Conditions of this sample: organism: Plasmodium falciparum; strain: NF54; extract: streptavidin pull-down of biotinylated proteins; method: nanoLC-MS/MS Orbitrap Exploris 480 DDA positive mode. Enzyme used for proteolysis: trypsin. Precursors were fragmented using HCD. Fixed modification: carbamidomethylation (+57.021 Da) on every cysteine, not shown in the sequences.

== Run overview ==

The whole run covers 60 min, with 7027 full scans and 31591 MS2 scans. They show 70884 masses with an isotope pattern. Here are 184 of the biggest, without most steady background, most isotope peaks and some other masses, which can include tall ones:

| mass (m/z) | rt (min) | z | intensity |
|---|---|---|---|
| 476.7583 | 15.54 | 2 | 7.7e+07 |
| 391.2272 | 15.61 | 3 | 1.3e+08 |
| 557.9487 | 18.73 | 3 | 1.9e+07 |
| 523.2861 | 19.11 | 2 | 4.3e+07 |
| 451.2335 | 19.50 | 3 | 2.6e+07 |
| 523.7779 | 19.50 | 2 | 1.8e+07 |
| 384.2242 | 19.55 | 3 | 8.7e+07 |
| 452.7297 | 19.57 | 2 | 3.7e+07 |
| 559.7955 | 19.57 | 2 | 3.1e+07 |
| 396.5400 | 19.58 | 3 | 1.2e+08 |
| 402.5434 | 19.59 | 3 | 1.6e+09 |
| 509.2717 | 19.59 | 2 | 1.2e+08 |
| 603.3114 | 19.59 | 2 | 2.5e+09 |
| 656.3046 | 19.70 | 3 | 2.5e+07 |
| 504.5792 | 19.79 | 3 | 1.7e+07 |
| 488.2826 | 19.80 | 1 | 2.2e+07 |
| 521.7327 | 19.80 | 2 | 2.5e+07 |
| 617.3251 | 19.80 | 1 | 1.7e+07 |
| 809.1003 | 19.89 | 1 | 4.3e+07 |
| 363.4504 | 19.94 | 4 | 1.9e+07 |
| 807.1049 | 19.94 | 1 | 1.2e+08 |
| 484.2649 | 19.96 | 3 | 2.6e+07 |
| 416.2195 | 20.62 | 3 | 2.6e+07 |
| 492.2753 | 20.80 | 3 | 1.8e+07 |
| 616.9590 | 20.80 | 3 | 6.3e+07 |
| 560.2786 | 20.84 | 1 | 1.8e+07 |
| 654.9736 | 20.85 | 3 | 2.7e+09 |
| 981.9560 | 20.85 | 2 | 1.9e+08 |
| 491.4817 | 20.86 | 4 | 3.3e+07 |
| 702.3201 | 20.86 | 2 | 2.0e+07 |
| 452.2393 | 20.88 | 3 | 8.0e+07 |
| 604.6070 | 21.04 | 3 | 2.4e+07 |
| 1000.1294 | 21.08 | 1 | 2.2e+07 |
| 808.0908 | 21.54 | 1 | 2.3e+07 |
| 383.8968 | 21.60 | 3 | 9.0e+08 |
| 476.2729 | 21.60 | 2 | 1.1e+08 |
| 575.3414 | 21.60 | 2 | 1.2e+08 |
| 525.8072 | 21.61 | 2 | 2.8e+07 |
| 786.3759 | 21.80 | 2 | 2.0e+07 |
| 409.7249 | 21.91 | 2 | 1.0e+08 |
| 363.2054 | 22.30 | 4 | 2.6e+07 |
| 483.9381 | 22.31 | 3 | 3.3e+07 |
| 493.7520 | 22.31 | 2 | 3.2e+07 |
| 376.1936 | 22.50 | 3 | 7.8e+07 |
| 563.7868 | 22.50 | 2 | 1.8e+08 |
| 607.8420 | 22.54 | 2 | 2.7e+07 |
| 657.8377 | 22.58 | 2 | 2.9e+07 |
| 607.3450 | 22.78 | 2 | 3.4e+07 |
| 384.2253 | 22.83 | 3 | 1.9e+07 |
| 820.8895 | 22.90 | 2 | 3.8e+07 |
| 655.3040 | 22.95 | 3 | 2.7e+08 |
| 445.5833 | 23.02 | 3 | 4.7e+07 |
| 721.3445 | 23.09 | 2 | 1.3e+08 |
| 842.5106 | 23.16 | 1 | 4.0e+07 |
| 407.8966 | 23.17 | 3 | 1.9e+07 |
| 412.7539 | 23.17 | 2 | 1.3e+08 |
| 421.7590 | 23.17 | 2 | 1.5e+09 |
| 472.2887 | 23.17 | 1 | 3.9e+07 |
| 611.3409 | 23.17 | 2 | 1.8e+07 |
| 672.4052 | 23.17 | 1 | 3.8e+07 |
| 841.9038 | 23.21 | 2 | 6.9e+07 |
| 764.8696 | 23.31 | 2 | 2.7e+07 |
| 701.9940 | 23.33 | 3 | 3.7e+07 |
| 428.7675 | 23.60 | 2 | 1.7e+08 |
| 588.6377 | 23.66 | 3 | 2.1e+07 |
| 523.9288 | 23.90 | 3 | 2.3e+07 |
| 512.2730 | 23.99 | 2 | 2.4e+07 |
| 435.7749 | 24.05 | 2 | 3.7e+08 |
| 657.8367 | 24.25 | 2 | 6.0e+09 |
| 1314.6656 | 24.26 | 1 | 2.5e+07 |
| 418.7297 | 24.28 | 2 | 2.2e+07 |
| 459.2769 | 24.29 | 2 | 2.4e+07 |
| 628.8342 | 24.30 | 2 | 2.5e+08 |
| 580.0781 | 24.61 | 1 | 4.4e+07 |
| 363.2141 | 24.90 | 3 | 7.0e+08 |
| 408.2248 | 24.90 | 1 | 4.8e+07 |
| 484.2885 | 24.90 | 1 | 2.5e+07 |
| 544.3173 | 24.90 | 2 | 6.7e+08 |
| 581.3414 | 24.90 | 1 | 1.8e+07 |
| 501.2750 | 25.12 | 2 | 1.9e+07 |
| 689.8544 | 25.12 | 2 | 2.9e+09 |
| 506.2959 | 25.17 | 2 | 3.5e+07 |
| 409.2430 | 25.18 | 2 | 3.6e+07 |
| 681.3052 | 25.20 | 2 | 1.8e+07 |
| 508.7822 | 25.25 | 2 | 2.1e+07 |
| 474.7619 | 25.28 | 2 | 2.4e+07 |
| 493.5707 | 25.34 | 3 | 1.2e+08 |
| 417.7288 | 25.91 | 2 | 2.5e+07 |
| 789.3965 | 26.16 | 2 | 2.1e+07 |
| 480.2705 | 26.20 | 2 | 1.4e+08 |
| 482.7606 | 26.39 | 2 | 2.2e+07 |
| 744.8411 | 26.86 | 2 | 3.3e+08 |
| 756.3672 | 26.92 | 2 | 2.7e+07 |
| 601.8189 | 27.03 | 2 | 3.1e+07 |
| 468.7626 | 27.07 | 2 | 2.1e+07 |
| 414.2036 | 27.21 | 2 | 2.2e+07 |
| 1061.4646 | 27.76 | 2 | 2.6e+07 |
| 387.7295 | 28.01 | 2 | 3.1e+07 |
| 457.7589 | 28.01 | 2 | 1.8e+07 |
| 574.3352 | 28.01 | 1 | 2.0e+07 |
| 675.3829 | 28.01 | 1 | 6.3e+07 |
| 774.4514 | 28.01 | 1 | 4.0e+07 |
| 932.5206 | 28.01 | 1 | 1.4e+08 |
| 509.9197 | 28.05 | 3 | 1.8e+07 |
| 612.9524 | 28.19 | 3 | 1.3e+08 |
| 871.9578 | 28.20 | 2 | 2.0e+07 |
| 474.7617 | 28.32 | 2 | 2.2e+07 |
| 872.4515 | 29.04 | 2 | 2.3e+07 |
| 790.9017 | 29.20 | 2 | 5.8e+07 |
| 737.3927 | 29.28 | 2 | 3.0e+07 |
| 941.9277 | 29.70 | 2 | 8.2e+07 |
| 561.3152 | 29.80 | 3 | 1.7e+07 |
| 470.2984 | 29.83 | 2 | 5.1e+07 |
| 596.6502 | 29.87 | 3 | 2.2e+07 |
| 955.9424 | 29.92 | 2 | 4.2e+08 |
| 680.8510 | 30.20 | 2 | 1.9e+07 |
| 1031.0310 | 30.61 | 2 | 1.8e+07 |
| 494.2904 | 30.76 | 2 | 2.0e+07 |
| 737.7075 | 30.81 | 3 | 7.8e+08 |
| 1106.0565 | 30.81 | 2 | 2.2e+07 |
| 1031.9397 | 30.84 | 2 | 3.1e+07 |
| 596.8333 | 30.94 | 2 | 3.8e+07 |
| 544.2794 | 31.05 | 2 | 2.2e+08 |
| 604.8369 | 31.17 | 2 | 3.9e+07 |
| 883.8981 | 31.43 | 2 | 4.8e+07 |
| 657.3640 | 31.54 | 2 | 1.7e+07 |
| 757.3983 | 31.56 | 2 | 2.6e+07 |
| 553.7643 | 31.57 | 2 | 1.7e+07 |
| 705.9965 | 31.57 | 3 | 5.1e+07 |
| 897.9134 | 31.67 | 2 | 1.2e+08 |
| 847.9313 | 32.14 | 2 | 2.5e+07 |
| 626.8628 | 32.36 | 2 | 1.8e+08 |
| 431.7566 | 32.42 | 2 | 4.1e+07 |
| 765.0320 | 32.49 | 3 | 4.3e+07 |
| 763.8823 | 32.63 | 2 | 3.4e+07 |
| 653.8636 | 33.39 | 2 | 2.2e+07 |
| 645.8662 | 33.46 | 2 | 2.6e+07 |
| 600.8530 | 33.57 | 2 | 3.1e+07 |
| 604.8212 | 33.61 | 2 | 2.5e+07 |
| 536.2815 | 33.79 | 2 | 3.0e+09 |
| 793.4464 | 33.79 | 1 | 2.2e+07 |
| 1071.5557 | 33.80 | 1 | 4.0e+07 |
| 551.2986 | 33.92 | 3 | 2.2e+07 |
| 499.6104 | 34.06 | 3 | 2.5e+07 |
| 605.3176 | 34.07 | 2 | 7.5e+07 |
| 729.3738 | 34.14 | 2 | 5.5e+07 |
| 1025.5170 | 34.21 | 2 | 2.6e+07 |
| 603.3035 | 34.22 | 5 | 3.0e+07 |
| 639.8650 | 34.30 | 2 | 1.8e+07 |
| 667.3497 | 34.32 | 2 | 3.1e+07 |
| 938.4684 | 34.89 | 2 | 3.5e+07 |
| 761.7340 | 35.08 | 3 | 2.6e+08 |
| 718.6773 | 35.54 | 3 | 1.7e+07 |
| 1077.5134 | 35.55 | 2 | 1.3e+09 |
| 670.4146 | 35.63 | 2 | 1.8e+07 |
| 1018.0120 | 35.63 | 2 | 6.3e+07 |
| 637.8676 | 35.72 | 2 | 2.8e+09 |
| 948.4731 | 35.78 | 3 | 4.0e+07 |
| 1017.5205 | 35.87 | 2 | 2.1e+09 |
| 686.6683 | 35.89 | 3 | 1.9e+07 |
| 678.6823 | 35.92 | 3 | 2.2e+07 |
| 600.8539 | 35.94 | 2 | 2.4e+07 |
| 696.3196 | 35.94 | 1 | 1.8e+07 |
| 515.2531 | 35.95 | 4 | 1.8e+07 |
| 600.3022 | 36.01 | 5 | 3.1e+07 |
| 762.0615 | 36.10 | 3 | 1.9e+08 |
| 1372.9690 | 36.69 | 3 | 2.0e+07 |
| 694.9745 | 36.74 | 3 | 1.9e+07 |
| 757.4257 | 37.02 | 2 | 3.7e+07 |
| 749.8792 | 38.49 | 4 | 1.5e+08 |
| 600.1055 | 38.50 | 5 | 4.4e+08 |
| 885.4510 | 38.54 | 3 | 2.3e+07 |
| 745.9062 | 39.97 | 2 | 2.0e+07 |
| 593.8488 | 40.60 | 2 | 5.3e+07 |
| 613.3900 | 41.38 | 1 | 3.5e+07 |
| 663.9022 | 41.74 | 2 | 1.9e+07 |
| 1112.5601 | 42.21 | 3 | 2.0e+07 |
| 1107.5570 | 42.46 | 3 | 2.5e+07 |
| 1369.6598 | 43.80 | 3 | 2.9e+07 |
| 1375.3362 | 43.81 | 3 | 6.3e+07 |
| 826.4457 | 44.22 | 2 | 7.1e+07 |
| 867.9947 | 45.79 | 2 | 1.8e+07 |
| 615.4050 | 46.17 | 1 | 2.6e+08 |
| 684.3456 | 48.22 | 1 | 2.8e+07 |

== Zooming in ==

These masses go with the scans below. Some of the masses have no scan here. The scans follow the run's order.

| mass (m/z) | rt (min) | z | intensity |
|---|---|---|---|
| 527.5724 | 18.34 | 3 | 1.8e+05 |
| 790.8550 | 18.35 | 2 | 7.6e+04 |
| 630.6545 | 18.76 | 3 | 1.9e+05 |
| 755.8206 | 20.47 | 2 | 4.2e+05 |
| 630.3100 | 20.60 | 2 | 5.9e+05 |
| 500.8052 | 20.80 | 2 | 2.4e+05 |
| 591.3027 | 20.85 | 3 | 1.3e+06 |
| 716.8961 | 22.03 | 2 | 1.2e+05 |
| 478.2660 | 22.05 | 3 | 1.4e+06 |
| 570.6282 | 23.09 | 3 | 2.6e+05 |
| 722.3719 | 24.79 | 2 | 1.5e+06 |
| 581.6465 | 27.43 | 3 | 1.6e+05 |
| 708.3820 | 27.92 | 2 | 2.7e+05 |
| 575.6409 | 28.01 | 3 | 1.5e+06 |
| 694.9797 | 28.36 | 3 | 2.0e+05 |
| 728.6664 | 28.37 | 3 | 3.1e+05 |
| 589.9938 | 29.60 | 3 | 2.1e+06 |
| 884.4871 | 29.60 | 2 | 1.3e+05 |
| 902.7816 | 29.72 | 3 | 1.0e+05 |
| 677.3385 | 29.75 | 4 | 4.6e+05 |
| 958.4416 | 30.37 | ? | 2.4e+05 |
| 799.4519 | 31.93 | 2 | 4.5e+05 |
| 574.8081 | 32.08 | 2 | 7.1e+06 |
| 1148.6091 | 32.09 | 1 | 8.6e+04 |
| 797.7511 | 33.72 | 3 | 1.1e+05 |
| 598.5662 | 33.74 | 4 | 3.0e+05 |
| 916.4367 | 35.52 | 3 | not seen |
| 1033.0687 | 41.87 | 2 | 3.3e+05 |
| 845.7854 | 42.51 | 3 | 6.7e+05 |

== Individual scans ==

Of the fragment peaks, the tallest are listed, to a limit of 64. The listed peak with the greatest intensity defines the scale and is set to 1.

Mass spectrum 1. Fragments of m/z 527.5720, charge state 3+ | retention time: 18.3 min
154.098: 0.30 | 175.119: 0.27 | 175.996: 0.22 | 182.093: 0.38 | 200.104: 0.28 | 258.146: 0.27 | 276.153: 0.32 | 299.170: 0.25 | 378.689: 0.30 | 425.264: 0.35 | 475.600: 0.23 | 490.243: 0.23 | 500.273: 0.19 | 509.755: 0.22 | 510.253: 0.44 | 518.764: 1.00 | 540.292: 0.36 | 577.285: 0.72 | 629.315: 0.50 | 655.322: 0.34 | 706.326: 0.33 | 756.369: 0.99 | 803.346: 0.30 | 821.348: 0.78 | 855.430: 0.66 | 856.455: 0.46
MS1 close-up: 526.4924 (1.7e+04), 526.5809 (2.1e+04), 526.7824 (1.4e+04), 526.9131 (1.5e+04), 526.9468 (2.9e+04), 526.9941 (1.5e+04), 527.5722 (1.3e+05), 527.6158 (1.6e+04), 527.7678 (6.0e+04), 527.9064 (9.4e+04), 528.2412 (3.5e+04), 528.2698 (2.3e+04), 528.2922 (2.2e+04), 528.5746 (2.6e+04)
Peptide call: KELEEMDESDVEK (0.99)
Peaks accounted for:
y7+ 821.348
y5+ 577.285
b5+ 629.315
y6+ 706.326
y2+ 276.153
y7-H2O+ 803.346
b2+ 258.146
y4+ 490.243
b4+ 500.273

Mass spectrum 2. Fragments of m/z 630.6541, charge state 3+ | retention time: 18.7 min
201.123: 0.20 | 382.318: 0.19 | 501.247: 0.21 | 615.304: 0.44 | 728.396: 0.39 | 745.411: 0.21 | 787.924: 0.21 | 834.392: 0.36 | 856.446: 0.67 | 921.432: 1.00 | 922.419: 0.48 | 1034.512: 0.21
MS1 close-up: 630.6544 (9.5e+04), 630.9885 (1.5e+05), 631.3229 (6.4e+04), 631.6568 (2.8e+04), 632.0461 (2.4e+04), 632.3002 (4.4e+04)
Peptide call: KIEEDLQISSNNDEKK (0.90)
Peaks accounted for:
y8+ 921.432
b7+ 856.446
b5+ 615.304
b6+ 728.396
y7+ 834.392
y9+ 1034.512
internal IS 201.123

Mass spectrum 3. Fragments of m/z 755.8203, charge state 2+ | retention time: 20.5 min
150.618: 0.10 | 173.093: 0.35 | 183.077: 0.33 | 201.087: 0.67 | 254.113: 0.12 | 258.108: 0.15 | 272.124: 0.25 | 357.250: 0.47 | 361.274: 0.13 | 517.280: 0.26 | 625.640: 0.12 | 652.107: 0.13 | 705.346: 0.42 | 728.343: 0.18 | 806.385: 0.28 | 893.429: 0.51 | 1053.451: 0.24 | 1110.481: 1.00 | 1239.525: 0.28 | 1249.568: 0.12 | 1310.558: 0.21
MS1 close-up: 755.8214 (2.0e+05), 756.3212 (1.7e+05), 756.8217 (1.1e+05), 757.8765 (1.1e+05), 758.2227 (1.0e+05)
Peptide call: EAAEGCSTGMCPLK (0.99)
Peaks accounted for:
y10+ 1110.481
b2+ 201.087
y8+ 893.429
y3+ 357.250
y6+ 705.346
a2+ 173.093
b2-H2O+ 183.077
y7+ 806.385
y11+ 1239.525
y4+ 517.280
b3+ 272.124
y9+ 1053.451
y12+ 1310.558
internal AEG 258.108
b3-H2O+ 254.113

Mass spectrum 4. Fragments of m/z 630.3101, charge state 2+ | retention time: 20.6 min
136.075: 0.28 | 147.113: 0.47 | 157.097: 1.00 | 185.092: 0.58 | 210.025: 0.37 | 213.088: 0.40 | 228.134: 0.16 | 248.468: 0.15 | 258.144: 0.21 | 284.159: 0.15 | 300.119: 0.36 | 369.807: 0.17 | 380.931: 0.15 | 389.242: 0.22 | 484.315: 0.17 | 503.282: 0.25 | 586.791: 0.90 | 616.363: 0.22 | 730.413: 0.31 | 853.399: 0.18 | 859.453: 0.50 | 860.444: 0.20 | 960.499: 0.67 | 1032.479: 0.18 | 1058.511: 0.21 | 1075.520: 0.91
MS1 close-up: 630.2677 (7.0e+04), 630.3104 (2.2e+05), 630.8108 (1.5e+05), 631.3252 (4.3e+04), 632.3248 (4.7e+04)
Peptide call: SPDTENLNLEK (0.99)
Peaks accounted for:
a2+ 157.097
y9+ 1075.520
y10++ 586.791
y8+ 960.499
b2+ 185.092
y7+ 859.453
y1+ 147.113
internal PD 213.088
b3+ 300.119
y6+ 730.413
y4+ 503.282
y3+ 389.242
y5+ 616.363
y2-H2O+ 258.144
y9-NH3+ 1058.511
internal NL 228.134

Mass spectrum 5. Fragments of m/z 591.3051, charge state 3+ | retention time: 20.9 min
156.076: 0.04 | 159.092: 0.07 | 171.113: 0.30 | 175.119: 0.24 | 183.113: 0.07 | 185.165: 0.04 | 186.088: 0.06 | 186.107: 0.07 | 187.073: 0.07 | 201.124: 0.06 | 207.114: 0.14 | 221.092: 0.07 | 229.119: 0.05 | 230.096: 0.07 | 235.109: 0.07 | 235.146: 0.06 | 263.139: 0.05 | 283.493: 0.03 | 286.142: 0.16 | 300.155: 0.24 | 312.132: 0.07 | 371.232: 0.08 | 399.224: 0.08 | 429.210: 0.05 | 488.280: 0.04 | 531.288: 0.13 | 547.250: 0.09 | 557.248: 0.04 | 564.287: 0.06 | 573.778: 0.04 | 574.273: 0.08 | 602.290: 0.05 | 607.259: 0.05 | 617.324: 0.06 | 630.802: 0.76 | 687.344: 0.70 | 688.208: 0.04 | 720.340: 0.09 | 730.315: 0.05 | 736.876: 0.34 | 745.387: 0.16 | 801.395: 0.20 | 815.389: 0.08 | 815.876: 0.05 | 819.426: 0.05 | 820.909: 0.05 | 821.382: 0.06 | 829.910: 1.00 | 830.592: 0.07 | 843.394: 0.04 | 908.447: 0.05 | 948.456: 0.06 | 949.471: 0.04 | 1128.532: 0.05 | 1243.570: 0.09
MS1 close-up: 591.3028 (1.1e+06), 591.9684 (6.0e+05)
Peptide call: IGEVIGGSQREDNLER (0.99)
Peaks accounted for:
y15++ 829.910
y11++ 630.802
y12++ 687.344
y13++ 736.876
b2+ 171.113
y1+ 175.119
b3+ 300.155
y14++ 801.395
internal GEV 286.142
y4+ 531.288
y11-NH3+ 1243.570
b4+ 399.224
a4+ 371.232
internal GE 187.073
internal EV-CO 201.124
internal EV 229.119
y10++ 602.290
y9-H2O+ 1128.532
y15-H2O++ 820.909
y9++ 573.778

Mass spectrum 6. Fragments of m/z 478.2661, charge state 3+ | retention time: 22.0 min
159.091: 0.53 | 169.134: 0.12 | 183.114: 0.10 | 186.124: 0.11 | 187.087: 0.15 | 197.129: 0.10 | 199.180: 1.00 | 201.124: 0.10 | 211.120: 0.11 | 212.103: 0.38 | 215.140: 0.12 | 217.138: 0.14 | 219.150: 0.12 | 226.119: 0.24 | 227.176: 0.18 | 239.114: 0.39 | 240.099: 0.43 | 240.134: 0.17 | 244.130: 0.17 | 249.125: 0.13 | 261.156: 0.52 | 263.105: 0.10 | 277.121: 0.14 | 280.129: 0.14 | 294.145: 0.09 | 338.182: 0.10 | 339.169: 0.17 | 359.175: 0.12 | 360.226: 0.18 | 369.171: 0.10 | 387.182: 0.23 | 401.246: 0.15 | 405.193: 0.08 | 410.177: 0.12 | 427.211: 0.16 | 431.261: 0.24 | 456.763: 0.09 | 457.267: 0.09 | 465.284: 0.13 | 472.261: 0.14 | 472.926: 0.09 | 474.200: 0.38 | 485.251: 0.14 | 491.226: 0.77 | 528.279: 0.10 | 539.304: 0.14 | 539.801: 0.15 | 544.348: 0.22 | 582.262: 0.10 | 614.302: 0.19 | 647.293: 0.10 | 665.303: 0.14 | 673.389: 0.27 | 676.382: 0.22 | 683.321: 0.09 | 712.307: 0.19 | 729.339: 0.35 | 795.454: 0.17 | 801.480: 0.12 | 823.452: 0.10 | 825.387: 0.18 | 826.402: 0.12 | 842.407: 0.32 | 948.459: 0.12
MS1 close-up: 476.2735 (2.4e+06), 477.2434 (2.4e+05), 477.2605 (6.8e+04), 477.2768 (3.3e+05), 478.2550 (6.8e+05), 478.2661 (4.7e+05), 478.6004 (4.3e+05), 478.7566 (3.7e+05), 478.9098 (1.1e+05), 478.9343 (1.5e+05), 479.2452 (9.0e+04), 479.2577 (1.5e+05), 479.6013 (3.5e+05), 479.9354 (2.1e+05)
Peptide call: QQVFEKELAVNK (0.99)
Peaks accounted for:
y2+ 261.156
b2-NH3+ 240.099
b2-H2O+ 239.114
y6+ 673.389
y4+ 431.261
y5+ 544.348
b5-H2O+ 614.302
y3+ 360.226
b3-NH3+ 339.169
y2-NH3+ 244.130
y7++ 401.246
y9++ isotope 539.801
y9++ 539.304
b4-H2O+ 485.251
precursor-H2O+++ 472.261
y7+ 801.480
b3-H2O+ 338.182
b9-H2O++ 528.279
y8-H2O++ isotope 457.267
y8-H2O++ 456.763

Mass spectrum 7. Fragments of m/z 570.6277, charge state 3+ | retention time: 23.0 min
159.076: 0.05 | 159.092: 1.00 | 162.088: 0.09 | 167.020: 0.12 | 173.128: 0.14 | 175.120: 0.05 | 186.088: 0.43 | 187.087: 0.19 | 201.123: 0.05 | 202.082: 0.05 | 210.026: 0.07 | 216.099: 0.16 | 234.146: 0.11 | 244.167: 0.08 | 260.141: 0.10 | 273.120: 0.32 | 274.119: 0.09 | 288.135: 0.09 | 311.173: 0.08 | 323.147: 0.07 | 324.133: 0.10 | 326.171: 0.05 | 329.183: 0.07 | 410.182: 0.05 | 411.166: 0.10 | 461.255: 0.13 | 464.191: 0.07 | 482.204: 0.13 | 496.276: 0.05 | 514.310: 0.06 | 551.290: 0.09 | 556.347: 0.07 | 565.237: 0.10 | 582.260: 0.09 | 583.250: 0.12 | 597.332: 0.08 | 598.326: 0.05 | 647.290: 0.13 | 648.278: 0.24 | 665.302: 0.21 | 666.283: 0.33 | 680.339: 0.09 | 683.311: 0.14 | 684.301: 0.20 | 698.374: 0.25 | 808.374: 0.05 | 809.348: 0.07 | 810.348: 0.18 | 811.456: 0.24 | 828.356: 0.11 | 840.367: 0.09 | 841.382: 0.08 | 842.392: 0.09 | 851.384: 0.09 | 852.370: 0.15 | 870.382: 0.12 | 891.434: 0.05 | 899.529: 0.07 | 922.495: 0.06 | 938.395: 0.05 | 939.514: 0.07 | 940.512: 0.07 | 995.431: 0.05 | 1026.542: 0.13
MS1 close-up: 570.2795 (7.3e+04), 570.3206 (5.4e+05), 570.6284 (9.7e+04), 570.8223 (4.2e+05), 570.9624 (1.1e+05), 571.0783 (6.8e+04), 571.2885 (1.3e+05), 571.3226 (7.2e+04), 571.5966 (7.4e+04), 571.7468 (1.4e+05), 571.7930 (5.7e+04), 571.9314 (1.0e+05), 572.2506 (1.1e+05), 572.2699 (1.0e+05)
Peptide call: SKNIIVSQCEATGFR (0.90)
Peaks accounted for:
y6+ 680.339
y5+ 551.290
y7+ 840.367
b5+ 556.347
y1+ 175.120
Probably co-isolated: ISQITTYVSK/2 at m/z 570.32, with b2+ 201.123, y2+ 234.146, b3+ 329.183, y4+ 496.276, y6+ 698.374, y7+ 811.456, y8+ 939.514

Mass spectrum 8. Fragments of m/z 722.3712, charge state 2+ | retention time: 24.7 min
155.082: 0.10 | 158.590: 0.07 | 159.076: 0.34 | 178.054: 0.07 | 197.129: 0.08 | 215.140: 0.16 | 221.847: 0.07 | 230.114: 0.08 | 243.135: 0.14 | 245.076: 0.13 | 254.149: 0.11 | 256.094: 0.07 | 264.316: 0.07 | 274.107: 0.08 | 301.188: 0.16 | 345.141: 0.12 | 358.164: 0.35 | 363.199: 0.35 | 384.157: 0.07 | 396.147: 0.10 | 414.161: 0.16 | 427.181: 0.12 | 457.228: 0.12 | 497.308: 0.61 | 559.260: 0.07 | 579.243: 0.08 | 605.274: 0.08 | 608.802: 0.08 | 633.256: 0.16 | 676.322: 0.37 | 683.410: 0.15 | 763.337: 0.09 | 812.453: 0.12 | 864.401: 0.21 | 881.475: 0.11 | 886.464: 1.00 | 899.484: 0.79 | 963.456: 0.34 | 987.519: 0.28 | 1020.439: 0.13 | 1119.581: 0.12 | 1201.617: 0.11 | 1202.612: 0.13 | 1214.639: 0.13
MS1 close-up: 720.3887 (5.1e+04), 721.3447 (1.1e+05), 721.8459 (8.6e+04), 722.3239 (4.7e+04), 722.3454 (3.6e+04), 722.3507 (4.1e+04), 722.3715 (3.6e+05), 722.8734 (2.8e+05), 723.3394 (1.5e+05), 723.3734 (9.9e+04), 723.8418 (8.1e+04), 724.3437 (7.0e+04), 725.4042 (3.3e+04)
Peptide call: SAADSISESVPVGPK (0.99)
Peaks accounted for:
y9+ 899.484
y5+ 497.308
b2+ 159.076
b5-H2O+ 414.161
y3+ 301.188
y7+ 683.410
b4+ 345.141
y8+ 812.453
internal PVG 254.149
y9-H2O+ 881.475
b3+ 230.114

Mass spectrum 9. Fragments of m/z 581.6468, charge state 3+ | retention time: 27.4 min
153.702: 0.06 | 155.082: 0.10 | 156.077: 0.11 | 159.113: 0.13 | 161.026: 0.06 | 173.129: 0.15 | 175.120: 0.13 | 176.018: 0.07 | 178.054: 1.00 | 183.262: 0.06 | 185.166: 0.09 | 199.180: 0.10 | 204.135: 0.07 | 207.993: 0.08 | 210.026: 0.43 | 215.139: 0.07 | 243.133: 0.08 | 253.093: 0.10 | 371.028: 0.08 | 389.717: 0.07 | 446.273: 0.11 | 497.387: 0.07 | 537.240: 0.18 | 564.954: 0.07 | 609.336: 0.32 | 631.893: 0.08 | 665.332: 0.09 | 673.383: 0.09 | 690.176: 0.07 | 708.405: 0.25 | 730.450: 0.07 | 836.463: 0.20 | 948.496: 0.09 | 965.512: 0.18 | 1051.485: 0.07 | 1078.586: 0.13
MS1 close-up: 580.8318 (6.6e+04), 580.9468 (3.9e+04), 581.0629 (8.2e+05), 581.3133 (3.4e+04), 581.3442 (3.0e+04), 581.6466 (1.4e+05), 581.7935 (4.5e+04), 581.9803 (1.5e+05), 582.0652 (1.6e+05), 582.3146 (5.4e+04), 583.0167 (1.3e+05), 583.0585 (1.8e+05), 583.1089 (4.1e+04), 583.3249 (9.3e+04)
Peptide call: HN(+0.98)GNLKLEQVYSIAR (0.98)
Peaks accounted for:
y5+ 609.336
y6+ 708.405
y7+ 836.463
y8+ 965.512
b5+ 537.240
y9+ 1078.586
y1+ 175.120
y4+ 446.273
b2+ 253.093
b6+ 665.332
b7++ 389.717

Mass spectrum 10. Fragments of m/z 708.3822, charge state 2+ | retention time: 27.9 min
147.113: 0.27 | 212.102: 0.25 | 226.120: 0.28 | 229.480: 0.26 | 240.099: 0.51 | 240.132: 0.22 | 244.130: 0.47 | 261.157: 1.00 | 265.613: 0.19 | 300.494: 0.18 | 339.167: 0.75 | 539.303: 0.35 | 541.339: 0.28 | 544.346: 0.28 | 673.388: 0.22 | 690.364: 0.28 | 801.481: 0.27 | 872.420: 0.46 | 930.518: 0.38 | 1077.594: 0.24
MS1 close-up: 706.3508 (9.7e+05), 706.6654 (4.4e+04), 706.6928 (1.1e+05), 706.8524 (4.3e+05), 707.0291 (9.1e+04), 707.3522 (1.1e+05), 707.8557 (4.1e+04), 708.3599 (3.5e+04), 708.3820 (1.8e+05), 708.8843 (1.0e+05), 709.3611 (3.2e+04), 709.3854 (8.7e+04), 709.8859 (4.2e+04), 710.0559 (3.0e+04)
Compared with scan 6, the neutral mass is about 17.03 Da lighter. Recurring here: scan 6's y2+, y5+, y6+, y7+ and y9++.
Peptide call: (-17.03)-QQVFEKELAVNK (0.99)
Peaks accounted for:
y2+ 261.157
b3+ 339.167
b2+ 240.099
y2-NH3+ 244.130
b7+ 872.420
y8+ 930.518
y9++ 539.303
y5+ 544.346
y7+ 801.481
y1+ 147.113
a2+ 212.102
y9+ 1077.594
y6+ 673.388

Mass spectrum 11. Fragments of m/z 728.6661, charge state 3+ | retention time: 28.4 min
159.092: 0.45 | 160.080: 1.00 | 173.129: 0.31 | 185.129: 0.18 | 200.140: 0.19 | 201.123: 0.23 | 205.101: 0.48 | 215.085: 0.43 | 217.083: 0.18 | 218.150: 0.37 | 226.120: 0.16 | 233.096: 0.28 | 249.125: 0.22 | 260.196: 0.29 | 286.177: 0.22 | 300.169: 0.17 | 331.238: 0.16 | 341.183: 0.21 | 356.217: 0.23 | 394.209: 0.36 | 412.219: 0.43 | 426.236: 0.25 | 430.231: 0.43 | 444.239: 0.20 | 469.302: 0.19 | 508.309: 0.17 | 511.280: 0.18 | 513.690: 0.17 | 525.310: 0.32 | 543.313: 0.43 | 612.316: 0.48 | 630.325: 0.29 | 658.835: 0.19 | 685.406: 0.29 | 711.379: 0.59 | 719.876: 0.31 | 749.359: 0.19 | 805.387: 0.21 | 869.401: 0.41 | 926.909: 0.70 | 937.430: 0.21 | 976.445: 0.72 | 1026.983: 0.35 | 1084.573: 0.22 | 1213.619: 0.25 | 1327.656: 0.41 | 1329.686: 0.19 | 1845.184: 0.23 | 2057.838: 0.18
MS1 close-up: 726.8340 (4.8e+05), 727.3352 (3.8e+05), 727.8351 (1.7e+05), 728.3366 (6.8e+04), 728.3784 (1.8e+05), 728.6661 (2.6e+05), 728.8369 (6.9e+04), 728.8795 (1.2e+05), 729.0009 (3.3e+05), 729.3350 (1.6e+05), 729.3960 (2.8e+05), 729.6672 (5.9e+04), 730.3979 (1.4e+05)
Peptide call: MTVDEYEDRSFTYSELAK (0.90)
Peaks accounted for:
y16++ 976.445
y15++ 926.909
a2+ 205.101
b2-H2O+ 215.085
y14++ 869.401
y2+ 218.150
y17++ 1026.983
b2+ 233.096
y2-NH3+ 201.123
y11++ 658.835
y2-H2O+ 200.140
y3+ 331.238

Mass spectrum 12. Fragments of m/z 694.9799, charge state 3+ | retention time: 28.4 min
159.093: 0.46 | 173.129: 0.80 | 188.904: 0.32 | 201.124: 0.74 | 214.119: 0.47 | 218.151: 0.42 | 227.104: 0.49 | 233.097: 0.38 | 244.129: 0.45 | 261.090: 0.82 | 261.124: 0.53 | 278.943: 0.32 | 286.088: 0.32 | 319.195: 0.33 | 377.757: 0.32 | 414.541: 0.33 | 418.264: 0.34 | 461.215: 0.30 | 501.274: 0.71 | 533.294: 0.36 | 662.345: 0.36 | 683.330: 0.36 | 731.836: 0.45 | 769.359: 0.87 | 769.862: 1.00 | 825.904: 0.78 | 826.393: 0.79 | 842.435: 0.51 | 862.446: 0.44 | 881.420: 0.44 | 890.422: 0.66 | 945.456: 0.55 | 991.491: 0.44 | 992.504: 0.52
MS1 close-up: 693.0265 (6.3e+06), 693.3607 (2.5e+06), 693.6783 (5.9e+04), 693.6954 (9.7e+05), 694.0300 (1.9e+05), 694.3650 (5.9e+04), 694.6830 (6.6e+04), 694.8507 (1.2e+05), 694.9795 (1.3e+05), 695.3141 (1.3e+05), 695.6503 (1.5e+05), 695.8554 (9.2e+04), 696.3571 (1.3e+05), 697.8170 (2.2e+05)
Peptide call: GDMELGDMDKESLEDVTAK (0.99)
Peaks accounted for:
y14++ isotope 769.862
y14++ 769.359
internal ME 261.090
y15++ 825.904
y2-NH3+ 201.124
y16++ 890.422
internal DK 244.129
y13-H2O++ 731.836
y8+ 862.446
y16-H2O++ 881.420
y9+ 991.491
y2+ 218.151
internal ME-CO 233.097
y5+ 533.294
y12++ 683.330
y6+ 662.345
y4+ 418.264
y3+ 319.195
b3-H2O+ 286.088

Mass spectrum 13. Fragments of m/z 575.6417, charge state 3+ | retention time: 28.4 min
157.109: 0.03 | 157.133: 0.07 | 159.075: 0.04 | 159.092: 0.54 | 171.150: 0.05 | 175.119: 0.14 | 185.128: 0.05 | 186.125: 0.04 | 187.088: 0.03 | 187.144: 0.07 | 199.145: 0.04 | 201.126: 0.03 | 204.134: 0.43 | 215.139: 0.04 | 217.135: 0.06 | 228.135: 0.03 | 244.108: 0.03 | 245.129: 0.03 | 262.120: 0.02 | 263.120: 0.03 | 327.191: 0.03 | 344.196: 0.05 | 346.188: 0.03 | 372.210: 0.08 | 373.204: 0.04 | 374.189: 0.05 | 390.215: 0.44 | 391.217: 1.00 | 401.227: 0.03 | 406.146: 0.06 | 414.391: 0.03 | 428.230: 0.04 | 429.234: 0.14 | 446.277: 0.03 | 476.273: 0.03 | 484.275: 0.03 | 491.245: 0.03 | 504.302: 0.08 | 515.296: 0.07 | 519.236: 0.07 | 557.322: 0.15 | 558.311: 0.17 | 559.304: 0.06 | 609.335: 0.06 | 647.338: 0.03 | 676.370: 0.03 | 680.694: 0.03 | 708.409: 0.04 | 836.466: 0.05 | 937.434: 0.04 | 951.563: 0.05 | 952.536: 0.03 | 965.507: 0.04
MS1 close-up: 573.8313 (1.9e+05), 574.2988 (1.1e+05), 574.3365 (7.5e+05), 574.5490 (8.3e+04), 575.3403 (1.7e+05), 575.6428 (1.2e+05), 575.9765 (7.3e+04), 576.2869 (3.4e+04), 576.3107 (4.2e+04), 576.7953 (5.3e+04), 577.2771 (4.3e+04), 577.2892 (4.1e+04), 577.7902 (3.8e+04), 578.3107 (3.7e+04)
Peptide call: HNGN(-17.03)LKLEQVYSIAR (0.20); or HN(-17.03)GNLKLEQVYSIAR (0.15)
The peaks do not settle the modification site.
Peaks accounted for under the best match:
y1+ 175.119
b5+ 519.236
b4+ 406.146
y5+ 609.335
y7+ 836.466
y6+ 708.409
y8+ 965.507
b6+ 647.338
y6-NH3++ 346.188
y4+ 446.277
y1-H2O+ 157.109

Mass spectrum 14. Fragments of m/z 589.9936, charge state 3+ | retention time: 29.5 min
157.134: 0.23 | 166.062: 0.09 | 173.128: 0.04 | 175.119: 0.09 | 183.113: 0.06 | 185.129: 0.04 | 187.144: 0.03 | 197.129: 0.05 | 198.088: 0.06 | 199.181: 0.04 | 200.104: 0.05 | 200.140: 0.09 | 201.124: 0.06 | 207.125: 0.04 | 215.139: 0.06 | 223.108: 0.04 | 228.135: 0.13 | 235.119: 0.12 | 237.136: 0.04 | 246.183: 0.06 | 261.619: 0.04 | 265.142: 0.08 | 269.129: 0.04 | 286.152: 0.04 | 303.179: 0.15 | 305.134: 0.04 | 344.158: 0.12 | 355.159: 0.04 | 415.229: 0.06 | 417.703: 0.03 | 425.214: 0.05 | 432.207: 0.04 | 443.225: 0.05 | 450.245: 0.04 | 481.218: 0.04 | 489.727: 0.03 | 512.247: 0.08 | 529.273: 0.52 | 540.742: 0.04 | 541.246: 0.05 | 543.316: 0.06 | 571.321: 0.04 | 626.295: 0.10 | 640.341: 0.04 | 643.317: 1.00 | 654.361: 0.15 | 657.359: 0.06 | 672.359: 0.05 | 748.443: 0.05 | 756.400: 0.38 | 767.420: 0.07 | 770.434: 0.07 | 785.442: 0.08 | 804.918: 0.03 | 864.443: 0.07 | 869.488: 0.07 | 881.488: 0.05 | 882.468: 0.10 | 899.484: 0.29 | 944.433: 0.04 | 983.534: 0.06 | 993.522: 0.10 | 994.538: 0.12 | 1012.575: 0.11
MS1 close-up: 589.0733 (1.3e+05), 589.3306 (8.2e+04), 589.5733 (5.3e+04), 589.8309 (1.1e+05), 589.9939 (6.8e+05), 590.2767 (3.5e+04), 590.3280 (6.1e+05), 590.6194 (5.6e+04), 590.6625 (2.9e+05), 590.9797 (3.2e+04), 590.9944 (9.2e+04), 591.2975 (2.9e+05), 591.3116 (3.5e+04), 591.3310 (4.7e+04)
Peptide call: EIKTEALNLINPEQR (0.99)
Peaks accounted for:
y5+ 643.317
y4+ 529.273
y6+ 756.400
b8+ 899.484
internal AL-CO 157.134
y2+ 303.179
internal LN 228.135
b9+ 1012.575
y5-NH3+ 626.295
b8-NH3+ 882.468
internal LN-CO 200.140
y1+ 175.119
b7+ 785.442
y4-NH3+ 512.247
y4++ 265.142
y7+ 869.488
b7-H2O+ 767.420
y8+ 983.534
a2+ 215.139
b6+ 672.359
y2-NH3+ 286.152
y11-NH3++ 640.341
internal AL 185.129
internal PEQ 355.159
b8++ 450.245

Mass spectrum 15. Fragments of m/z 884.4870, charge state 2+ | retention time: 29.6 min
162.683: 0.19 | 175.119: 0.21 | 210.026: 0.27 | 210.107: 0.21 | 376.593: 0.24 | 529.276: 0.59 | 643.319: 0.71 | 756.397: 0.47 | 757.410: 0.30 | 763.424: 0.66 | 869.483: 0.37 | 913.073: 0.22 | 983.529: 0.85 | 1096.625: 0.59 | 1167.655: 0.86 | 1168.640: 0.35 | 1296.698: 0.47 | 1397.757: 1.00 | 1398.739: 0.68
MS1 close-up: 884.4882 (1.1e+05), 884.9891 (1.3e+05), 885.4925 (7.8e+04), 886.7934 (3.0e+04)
The same neutral mass as scan 14, in a different charge state and at about the same time. Recurring here: scan 14's y1+, y4+, y5+, y6+, y7+ and y8+.
Peptide call: EIKTEALNLINPEQR (0.99)
Peaks accounted for:
y12+ 1397.757
y10+ 1167.655
y8+ 983.529
y5+ 643.319
y13++ 763.424
y4+ 529.276
y9+ 1096.625
y11+ 1296.698
y6+ 756.397
y7+ 869.483
y1+ 175.119

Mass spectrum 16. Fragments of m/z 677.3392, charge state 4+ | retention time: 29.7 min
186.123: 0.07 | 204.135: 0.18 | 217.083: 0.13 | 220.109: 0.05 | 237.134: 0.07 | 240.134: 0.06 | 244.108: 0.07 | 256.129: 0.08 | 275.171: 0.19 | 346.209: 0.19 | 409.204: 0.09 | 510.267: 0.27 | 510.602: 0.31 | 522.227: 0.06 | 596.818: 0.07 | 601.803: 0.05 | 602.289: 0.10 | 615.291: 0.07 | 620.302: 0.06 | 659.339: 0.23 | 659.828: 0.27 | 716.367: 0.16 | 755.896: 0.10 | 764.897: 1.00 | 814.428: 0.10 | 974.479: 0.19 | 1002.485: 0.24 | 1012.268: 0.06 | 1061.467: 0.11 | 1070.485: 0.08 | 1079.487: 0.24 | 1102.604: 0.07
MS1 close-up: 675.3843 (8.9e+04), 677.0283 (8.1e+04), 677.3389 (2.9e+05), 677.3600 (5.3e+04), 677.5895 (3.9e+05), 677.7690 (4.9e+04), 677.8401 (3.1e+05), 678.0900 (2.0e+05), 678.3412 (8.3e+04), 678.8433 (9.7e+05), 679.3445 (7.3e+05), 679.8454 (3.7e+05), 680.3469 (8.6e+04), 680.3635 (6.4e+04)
Peptide call: ENKFTGWTDVPLSEKGEEEAIAAGK (0.90)
Peaks accounted for:
y15++ 764.897
y15+++ isotope 510.602
y13++ 659.828
y15+++ 510.267
b9+ 1079.487
y10+ 974.479
y3+ 275.171
y4+ 346.209
y2+ 204.135
y14++ 716.367
internal TD 217.083
b9-H2O+ 1061.467
y15-H2O++ 755.896
b5-H2O+ 602.289
y16++ 814.428
internal GW 244.108
y2-H2O+ 186.123
b5+ 620.302

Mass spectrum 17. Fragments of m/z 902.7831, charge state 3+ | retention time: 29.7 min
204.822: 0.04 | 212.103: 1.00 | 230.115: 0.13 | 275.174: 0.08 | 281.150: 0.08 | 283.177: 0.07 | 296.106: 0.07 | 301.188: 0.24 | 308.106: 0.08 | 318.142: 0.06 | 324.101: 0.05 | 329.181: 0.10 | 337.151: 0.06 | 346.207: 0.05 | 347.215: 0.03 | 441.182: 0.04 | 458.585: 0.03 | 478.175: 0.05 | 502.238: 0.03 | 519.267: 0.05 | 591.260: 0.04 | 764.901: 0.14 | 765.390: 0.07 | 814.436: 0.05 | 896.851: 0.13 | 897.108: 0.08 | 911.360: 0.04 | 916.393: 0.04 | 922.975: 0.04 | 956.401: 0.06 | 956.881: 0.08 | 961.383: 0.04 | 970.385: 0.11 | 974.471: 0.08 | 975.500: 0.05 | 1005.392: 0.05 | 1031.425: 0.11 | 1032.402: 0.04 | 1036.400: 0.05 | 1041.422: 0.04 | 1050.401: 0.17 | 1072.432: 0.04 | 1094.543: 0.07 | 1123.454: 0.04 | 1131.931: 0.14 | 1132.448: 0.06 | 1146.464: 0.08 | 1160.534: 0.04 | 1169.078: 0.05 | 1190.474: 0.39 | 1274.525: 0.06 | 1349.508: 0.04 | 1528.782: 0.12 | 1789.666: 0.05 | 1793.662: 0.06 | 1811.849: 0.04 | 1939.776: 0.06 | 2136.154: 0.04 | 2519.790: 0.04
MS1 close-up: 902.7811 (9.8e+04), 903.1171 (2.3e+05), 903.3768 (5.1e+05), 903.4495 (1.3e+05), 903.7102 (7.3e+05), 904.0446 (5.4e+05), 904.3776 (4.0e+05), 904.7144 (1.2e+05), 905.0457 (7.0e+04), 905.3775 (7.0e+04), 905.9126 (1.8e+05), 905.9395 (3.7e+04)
Same neutral mass as scan 16, at another charge and at about the same time. Recurring here: that scan's y3+, y4+, y10+, y15++ and y16++.
Peptide call: ENKFTGWTDVPLSEKGEEEAIAAGK (0.90)
Peaks accounted for:
y15++ 764.901
y15+ 1528.782
y4-NH3+ 329.181
precursor-NH3+++ 897.108
y10+ 974.471
y3+ 275.174
y21++ 1094.543
y4+ 346.207
y16++ 814.436
b10-H2O+ 1160.534
b4-NH3+ 502.238

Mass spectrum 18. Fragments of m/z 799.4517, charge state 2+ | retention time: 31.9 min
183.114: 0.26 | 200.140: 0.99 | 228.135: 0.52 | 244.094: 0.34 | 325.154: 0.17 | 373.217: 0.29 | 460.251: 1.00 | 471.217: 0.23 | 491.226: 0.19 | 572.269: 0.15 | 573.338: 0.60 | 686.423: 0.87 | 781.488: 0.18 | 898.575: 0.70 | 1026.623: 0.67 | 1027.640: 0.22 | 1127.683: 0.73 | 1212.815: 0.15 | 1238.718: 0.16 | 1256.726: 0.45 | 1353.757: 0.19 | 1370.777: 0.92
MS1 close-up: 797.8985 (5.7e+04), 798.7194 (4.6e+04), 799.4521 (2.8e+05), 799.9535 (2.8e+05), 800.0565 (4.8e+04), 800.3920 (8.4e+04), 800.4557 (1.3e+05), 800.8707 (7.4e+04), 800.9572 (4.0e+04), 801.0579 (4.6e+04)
Peptide call: NLNETQVIILSPTR (0.99)
Peaks accounted for:
y4+ 460.251
a2+ 200.140
y12+ 1370.777
y6+ 686.423
y10+ 1127.683
y8+ 898.575
y9+ 1026.623
y5+ 573.338
b2+ 228.135
y11+ 1256.726
internal NE 244.094
y3+ 373.217
b4+ 471.217
y12-NH3+ 1353.757
y7-H2O+ 781.488
b3-NH3+ 325.154
y11-H2O+ 1238.718
b5+ 572.269

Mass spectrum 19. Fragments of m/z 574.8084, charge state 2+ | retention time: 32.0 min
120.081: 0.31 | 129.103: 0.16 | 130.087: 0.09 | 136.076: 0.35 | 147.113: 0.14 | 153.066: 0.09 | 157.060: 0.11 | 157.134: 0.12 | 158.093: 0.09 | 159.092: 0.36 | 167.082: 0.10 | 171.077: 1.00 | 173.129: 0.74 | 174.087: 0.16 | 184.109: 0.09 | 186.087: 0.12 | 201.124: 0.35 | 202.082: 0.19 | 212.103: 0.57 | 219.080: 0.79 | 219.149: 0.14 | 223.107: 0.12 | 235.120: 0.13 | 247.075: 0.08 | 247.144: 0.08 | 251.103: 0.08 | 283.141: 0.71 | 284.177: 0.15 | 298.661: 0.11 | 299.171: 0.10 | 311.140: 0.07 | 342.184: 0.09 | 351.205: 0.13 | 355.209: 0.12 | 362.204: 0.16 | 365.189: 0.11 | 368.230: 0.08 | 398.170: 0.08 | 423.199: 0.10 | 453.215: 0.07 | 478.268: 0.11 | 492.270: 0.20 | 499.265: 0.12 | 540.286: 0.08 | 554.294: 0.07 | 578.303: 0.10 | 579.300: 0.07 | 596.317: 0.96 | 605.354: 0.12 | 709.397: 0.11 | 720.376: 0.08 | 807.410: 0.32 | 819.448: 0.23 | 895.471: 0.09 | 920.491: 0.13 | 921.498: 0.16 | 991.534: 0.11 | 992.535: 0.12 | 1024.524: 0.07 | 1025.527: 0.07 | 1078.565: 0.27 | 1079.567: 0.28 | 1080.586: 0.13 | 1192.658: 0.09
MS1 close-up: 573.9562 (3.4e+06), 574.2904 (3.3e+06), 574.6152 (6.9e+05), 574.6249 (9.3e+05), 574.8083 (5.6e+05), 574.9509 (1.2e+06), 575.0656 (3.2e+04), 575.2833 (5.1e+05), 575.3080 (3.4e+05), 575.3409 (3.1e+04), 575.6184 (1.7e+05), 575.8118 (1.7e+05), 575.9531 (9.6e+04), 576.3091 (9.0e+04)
Peptide call: SIEPMIIMSK (0.90)
Peaks accounted for:
a2+ 173.129
b2+ 201.124
y7+ 819.448
y1-H2O+ 129.103
y1+ 147.113
y3+ 365.189
y4+ 478.268
y1-NH3+ 130.087
Probably co-isolated: NSSYFVEWIPHNTK/3 at m/z 574.62, with b2+ 202.082, y3+ 362.204, y4+ 499.265, y5+ 596.317, y6+ 709.397, y8+ 1024.524

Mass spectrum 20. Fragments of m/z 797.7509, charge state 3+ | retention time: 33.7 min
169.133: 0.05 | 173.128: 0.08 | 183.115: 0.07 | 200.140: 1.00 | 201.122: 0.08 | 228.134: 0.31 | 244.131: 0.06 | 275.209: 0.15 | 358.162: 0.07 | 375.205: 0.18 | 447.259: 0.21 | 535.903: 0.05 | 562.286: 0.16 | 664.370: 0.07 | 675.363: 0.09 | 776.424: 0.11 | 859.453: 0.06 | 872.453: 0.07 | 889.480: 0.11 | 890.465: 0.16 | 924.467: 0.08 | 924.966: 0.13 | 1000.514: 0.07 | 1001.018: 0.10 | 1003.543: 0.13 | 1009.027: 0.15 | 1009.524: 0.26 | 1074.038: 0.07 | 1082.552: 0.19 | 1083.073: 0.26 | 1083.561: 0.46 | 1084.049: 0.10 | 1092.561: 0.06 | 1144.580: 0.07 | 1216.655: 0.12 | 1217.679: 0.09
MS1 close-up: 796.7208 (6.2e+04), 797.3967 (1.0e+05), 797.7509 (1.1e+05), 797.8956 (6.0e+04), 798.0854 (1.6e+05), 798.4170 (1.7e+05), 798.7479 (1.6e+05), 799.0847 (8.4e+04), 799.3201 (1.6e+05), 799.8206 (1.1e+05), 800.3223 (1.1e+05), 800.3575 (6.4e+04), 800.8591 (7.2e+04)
Peptide call: NLFGIECDKVNVLNTLNGDKK (0.90)
Peaks accounted for:
a2+ 200.140
b2+ 228.134
y18++ isotope 1009.524
y4+ 447.259
y19++ 1082.552
b3+ 375.205
y18++ 1009.027
y2+ 275.209
y8+ 889.480
y18-NH3++ isotope 1001.018
y8-NH3+ 872.453
y18-NH3++ 1000.514
y19-NH3++ 1074.038
y15++ 859.453
internal DK 244.131

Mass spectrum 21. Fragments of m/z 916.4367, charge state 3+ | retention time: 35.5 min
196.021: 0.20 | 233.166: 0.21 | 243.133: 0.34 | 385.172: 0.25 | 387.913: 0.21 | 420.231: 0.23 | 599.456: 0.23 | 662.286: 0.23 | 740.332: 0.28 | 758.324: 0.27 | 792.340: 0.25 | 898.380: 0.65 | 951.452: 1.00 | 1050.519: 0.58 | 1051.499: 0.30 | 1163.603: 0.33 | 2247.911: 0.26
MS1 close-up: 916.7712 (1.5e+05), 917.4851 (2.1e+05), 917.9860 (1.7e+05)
Peptide call: VKSYCNDQSTGTLEIVSEDLSCLK selected as M+1 (0.55)
Peaks accounted for:
y8+ 951.452
y9+ 1050.519
internal LE 243.133
y10+ 1163.603
y3+ 420.231
b12-H2O++ 662.286

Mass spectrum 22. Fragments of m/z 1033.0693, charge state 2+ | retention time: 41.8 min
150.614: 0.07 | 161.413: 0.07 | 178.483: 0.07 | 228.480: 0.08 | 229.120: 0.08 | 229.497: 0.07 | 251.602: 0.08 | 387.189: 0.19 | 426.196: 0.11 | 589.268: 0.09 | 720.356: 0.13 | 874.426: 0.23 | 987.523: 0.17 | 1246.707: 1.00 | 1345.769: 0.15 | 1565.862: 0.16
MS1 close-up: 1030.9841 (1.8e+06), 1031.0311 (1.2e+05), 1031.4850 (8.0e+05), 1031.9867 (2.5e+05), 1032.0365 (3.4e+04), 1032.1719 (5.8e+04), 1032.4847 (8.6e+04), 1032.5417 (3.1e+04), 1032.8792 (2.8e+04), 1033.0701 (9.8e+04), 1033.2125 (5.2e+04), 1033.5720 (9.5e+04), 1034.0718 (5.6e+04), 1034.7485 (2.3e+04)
Peptide call: SAIDIGYVPGGGVTYLEIIK (0.60)
Peaks accounted for:
y12+ 1246.707
b4+ 387.189
y15+ 1565.862
y13+ 1345.769
b7+ 720.356
internal ID 229.120

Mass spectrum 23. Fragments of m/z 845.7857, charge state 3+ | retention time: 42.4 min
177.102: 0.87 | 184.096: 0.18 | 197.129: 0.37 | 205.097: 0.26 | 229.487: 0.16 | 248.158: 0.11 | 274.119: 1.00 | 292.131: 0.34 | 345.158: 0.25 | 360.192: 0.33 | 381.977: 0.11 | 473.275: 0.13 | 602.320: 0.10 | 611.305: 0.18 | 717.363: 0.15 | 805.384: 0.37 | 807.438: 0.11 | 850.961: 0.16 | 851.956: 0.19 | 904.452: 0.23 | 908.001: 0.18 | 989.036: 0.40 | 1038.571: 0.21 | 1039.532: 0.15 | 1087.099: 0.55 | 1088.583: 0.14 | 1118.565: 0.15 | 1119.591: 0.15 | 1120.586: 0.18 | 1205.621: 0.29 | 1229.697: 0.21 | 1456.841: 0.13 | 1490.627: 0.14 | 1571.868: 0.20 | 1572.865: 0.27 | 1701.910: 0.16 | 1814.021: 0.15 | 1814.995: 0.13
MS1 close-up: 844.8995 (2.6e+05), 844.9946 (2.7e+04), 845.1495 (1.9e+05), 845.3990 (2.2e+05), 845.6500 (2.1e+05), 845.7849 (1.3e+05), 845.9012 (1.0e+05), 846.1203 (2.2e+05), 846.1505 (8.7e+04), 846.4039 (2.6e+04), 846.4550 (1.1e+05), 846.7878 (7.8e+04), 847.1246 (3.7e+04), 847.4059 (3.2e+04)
Peptide call: GFSAPVYIEDNLTDEERILLLK (0.90)
Peaks accounted for:
b3-H2O+ 274.119
a2+ 177.102
y18++ 1087.099
y16++ 989.036
internal PV 197.129
b3+ 292.131
internal PVY 360.192
y13+ isotope 1572.865
b2+ 205.097
b4-H2O+ 345.158
y17++ 1038.571
y13+ 1571.868
y14++ 850.961
y15+ 1814.021
internal PVYI 473.275
y12+ 1456.841
internal PVYIE 602.320

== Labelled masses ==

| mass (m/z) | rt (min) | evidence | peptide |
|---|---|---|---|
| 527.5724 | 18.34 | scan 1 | KELEEMDESDVEK |
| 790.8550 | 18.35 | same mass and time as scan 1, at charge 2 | KELEEMDESDVEK |
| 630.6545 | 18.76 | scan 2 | KIEEDLQISSNNDEKK |
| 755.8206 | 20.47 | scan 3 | EAAEGCSTGMCPLK |
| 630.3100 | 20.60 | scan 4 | SPDTENLNLEK |
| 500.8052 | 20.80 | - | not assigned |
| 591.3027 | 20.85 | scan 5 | IGEVIGGSQREDNLER |
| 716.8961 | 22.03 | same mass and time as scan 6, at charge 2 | QQVFEKELAVNK |
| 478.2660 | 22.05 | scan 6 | QQVFEKELAVNK |
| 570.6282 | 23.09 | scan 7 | SKNIIVSQCEATGFR |
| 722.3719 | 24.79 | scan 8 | SAADSISESVPVGPK |
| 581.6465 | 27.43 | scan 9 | HN(+0.98)GNLKLEQVYSIAR |
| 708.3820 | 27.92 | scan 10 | (-17.03)-QQVFEKELAVNK |
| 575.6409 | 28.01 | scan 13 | HNGN(-17.03)LKLEQVYSIAR (only a guess) |
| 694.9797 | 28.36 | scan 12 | GDMELGDMDKESLEDVTAK |
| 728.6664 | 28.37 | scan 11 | MTVDEYEDRSFTYSELAK |
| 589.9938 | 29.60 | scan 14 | EIKTEALNLINPEQR |
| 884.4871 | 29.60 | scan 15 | EIKTEALNLINPEQR |
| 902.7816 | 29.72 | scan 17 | ENKFTGWTDVPLSEKGEEEAIAAGK |
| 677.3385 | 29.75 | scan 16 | ENKFTGWTDVPLSEKGEEEAIAAGK |
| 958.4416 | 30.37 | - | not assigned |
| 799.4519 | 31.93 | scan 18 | NLNETQVIILSPTR |
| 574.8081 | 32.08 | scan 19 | SIEPMIIMSK |
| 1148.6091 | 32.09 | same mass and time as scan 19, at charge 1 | SIEPMIIMSK |
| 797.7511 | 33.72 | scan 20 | NLFGIECDKVNVLNTLNGDKK |
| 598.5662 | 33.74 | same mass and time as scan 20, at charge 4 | NLFGIECDKVNVLNTLNGDKK |
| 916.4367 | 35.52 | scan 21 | VKSYCNDQSTGTLEIVSEDLSCLK selected as M+1 (uncertain) |
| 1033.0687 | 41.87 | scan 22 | SAIDIGYVPGGGVTYLEIIK (uncertain) |
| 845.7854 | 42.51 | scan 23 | GFSAPVYIEDNLTDEERILLLK |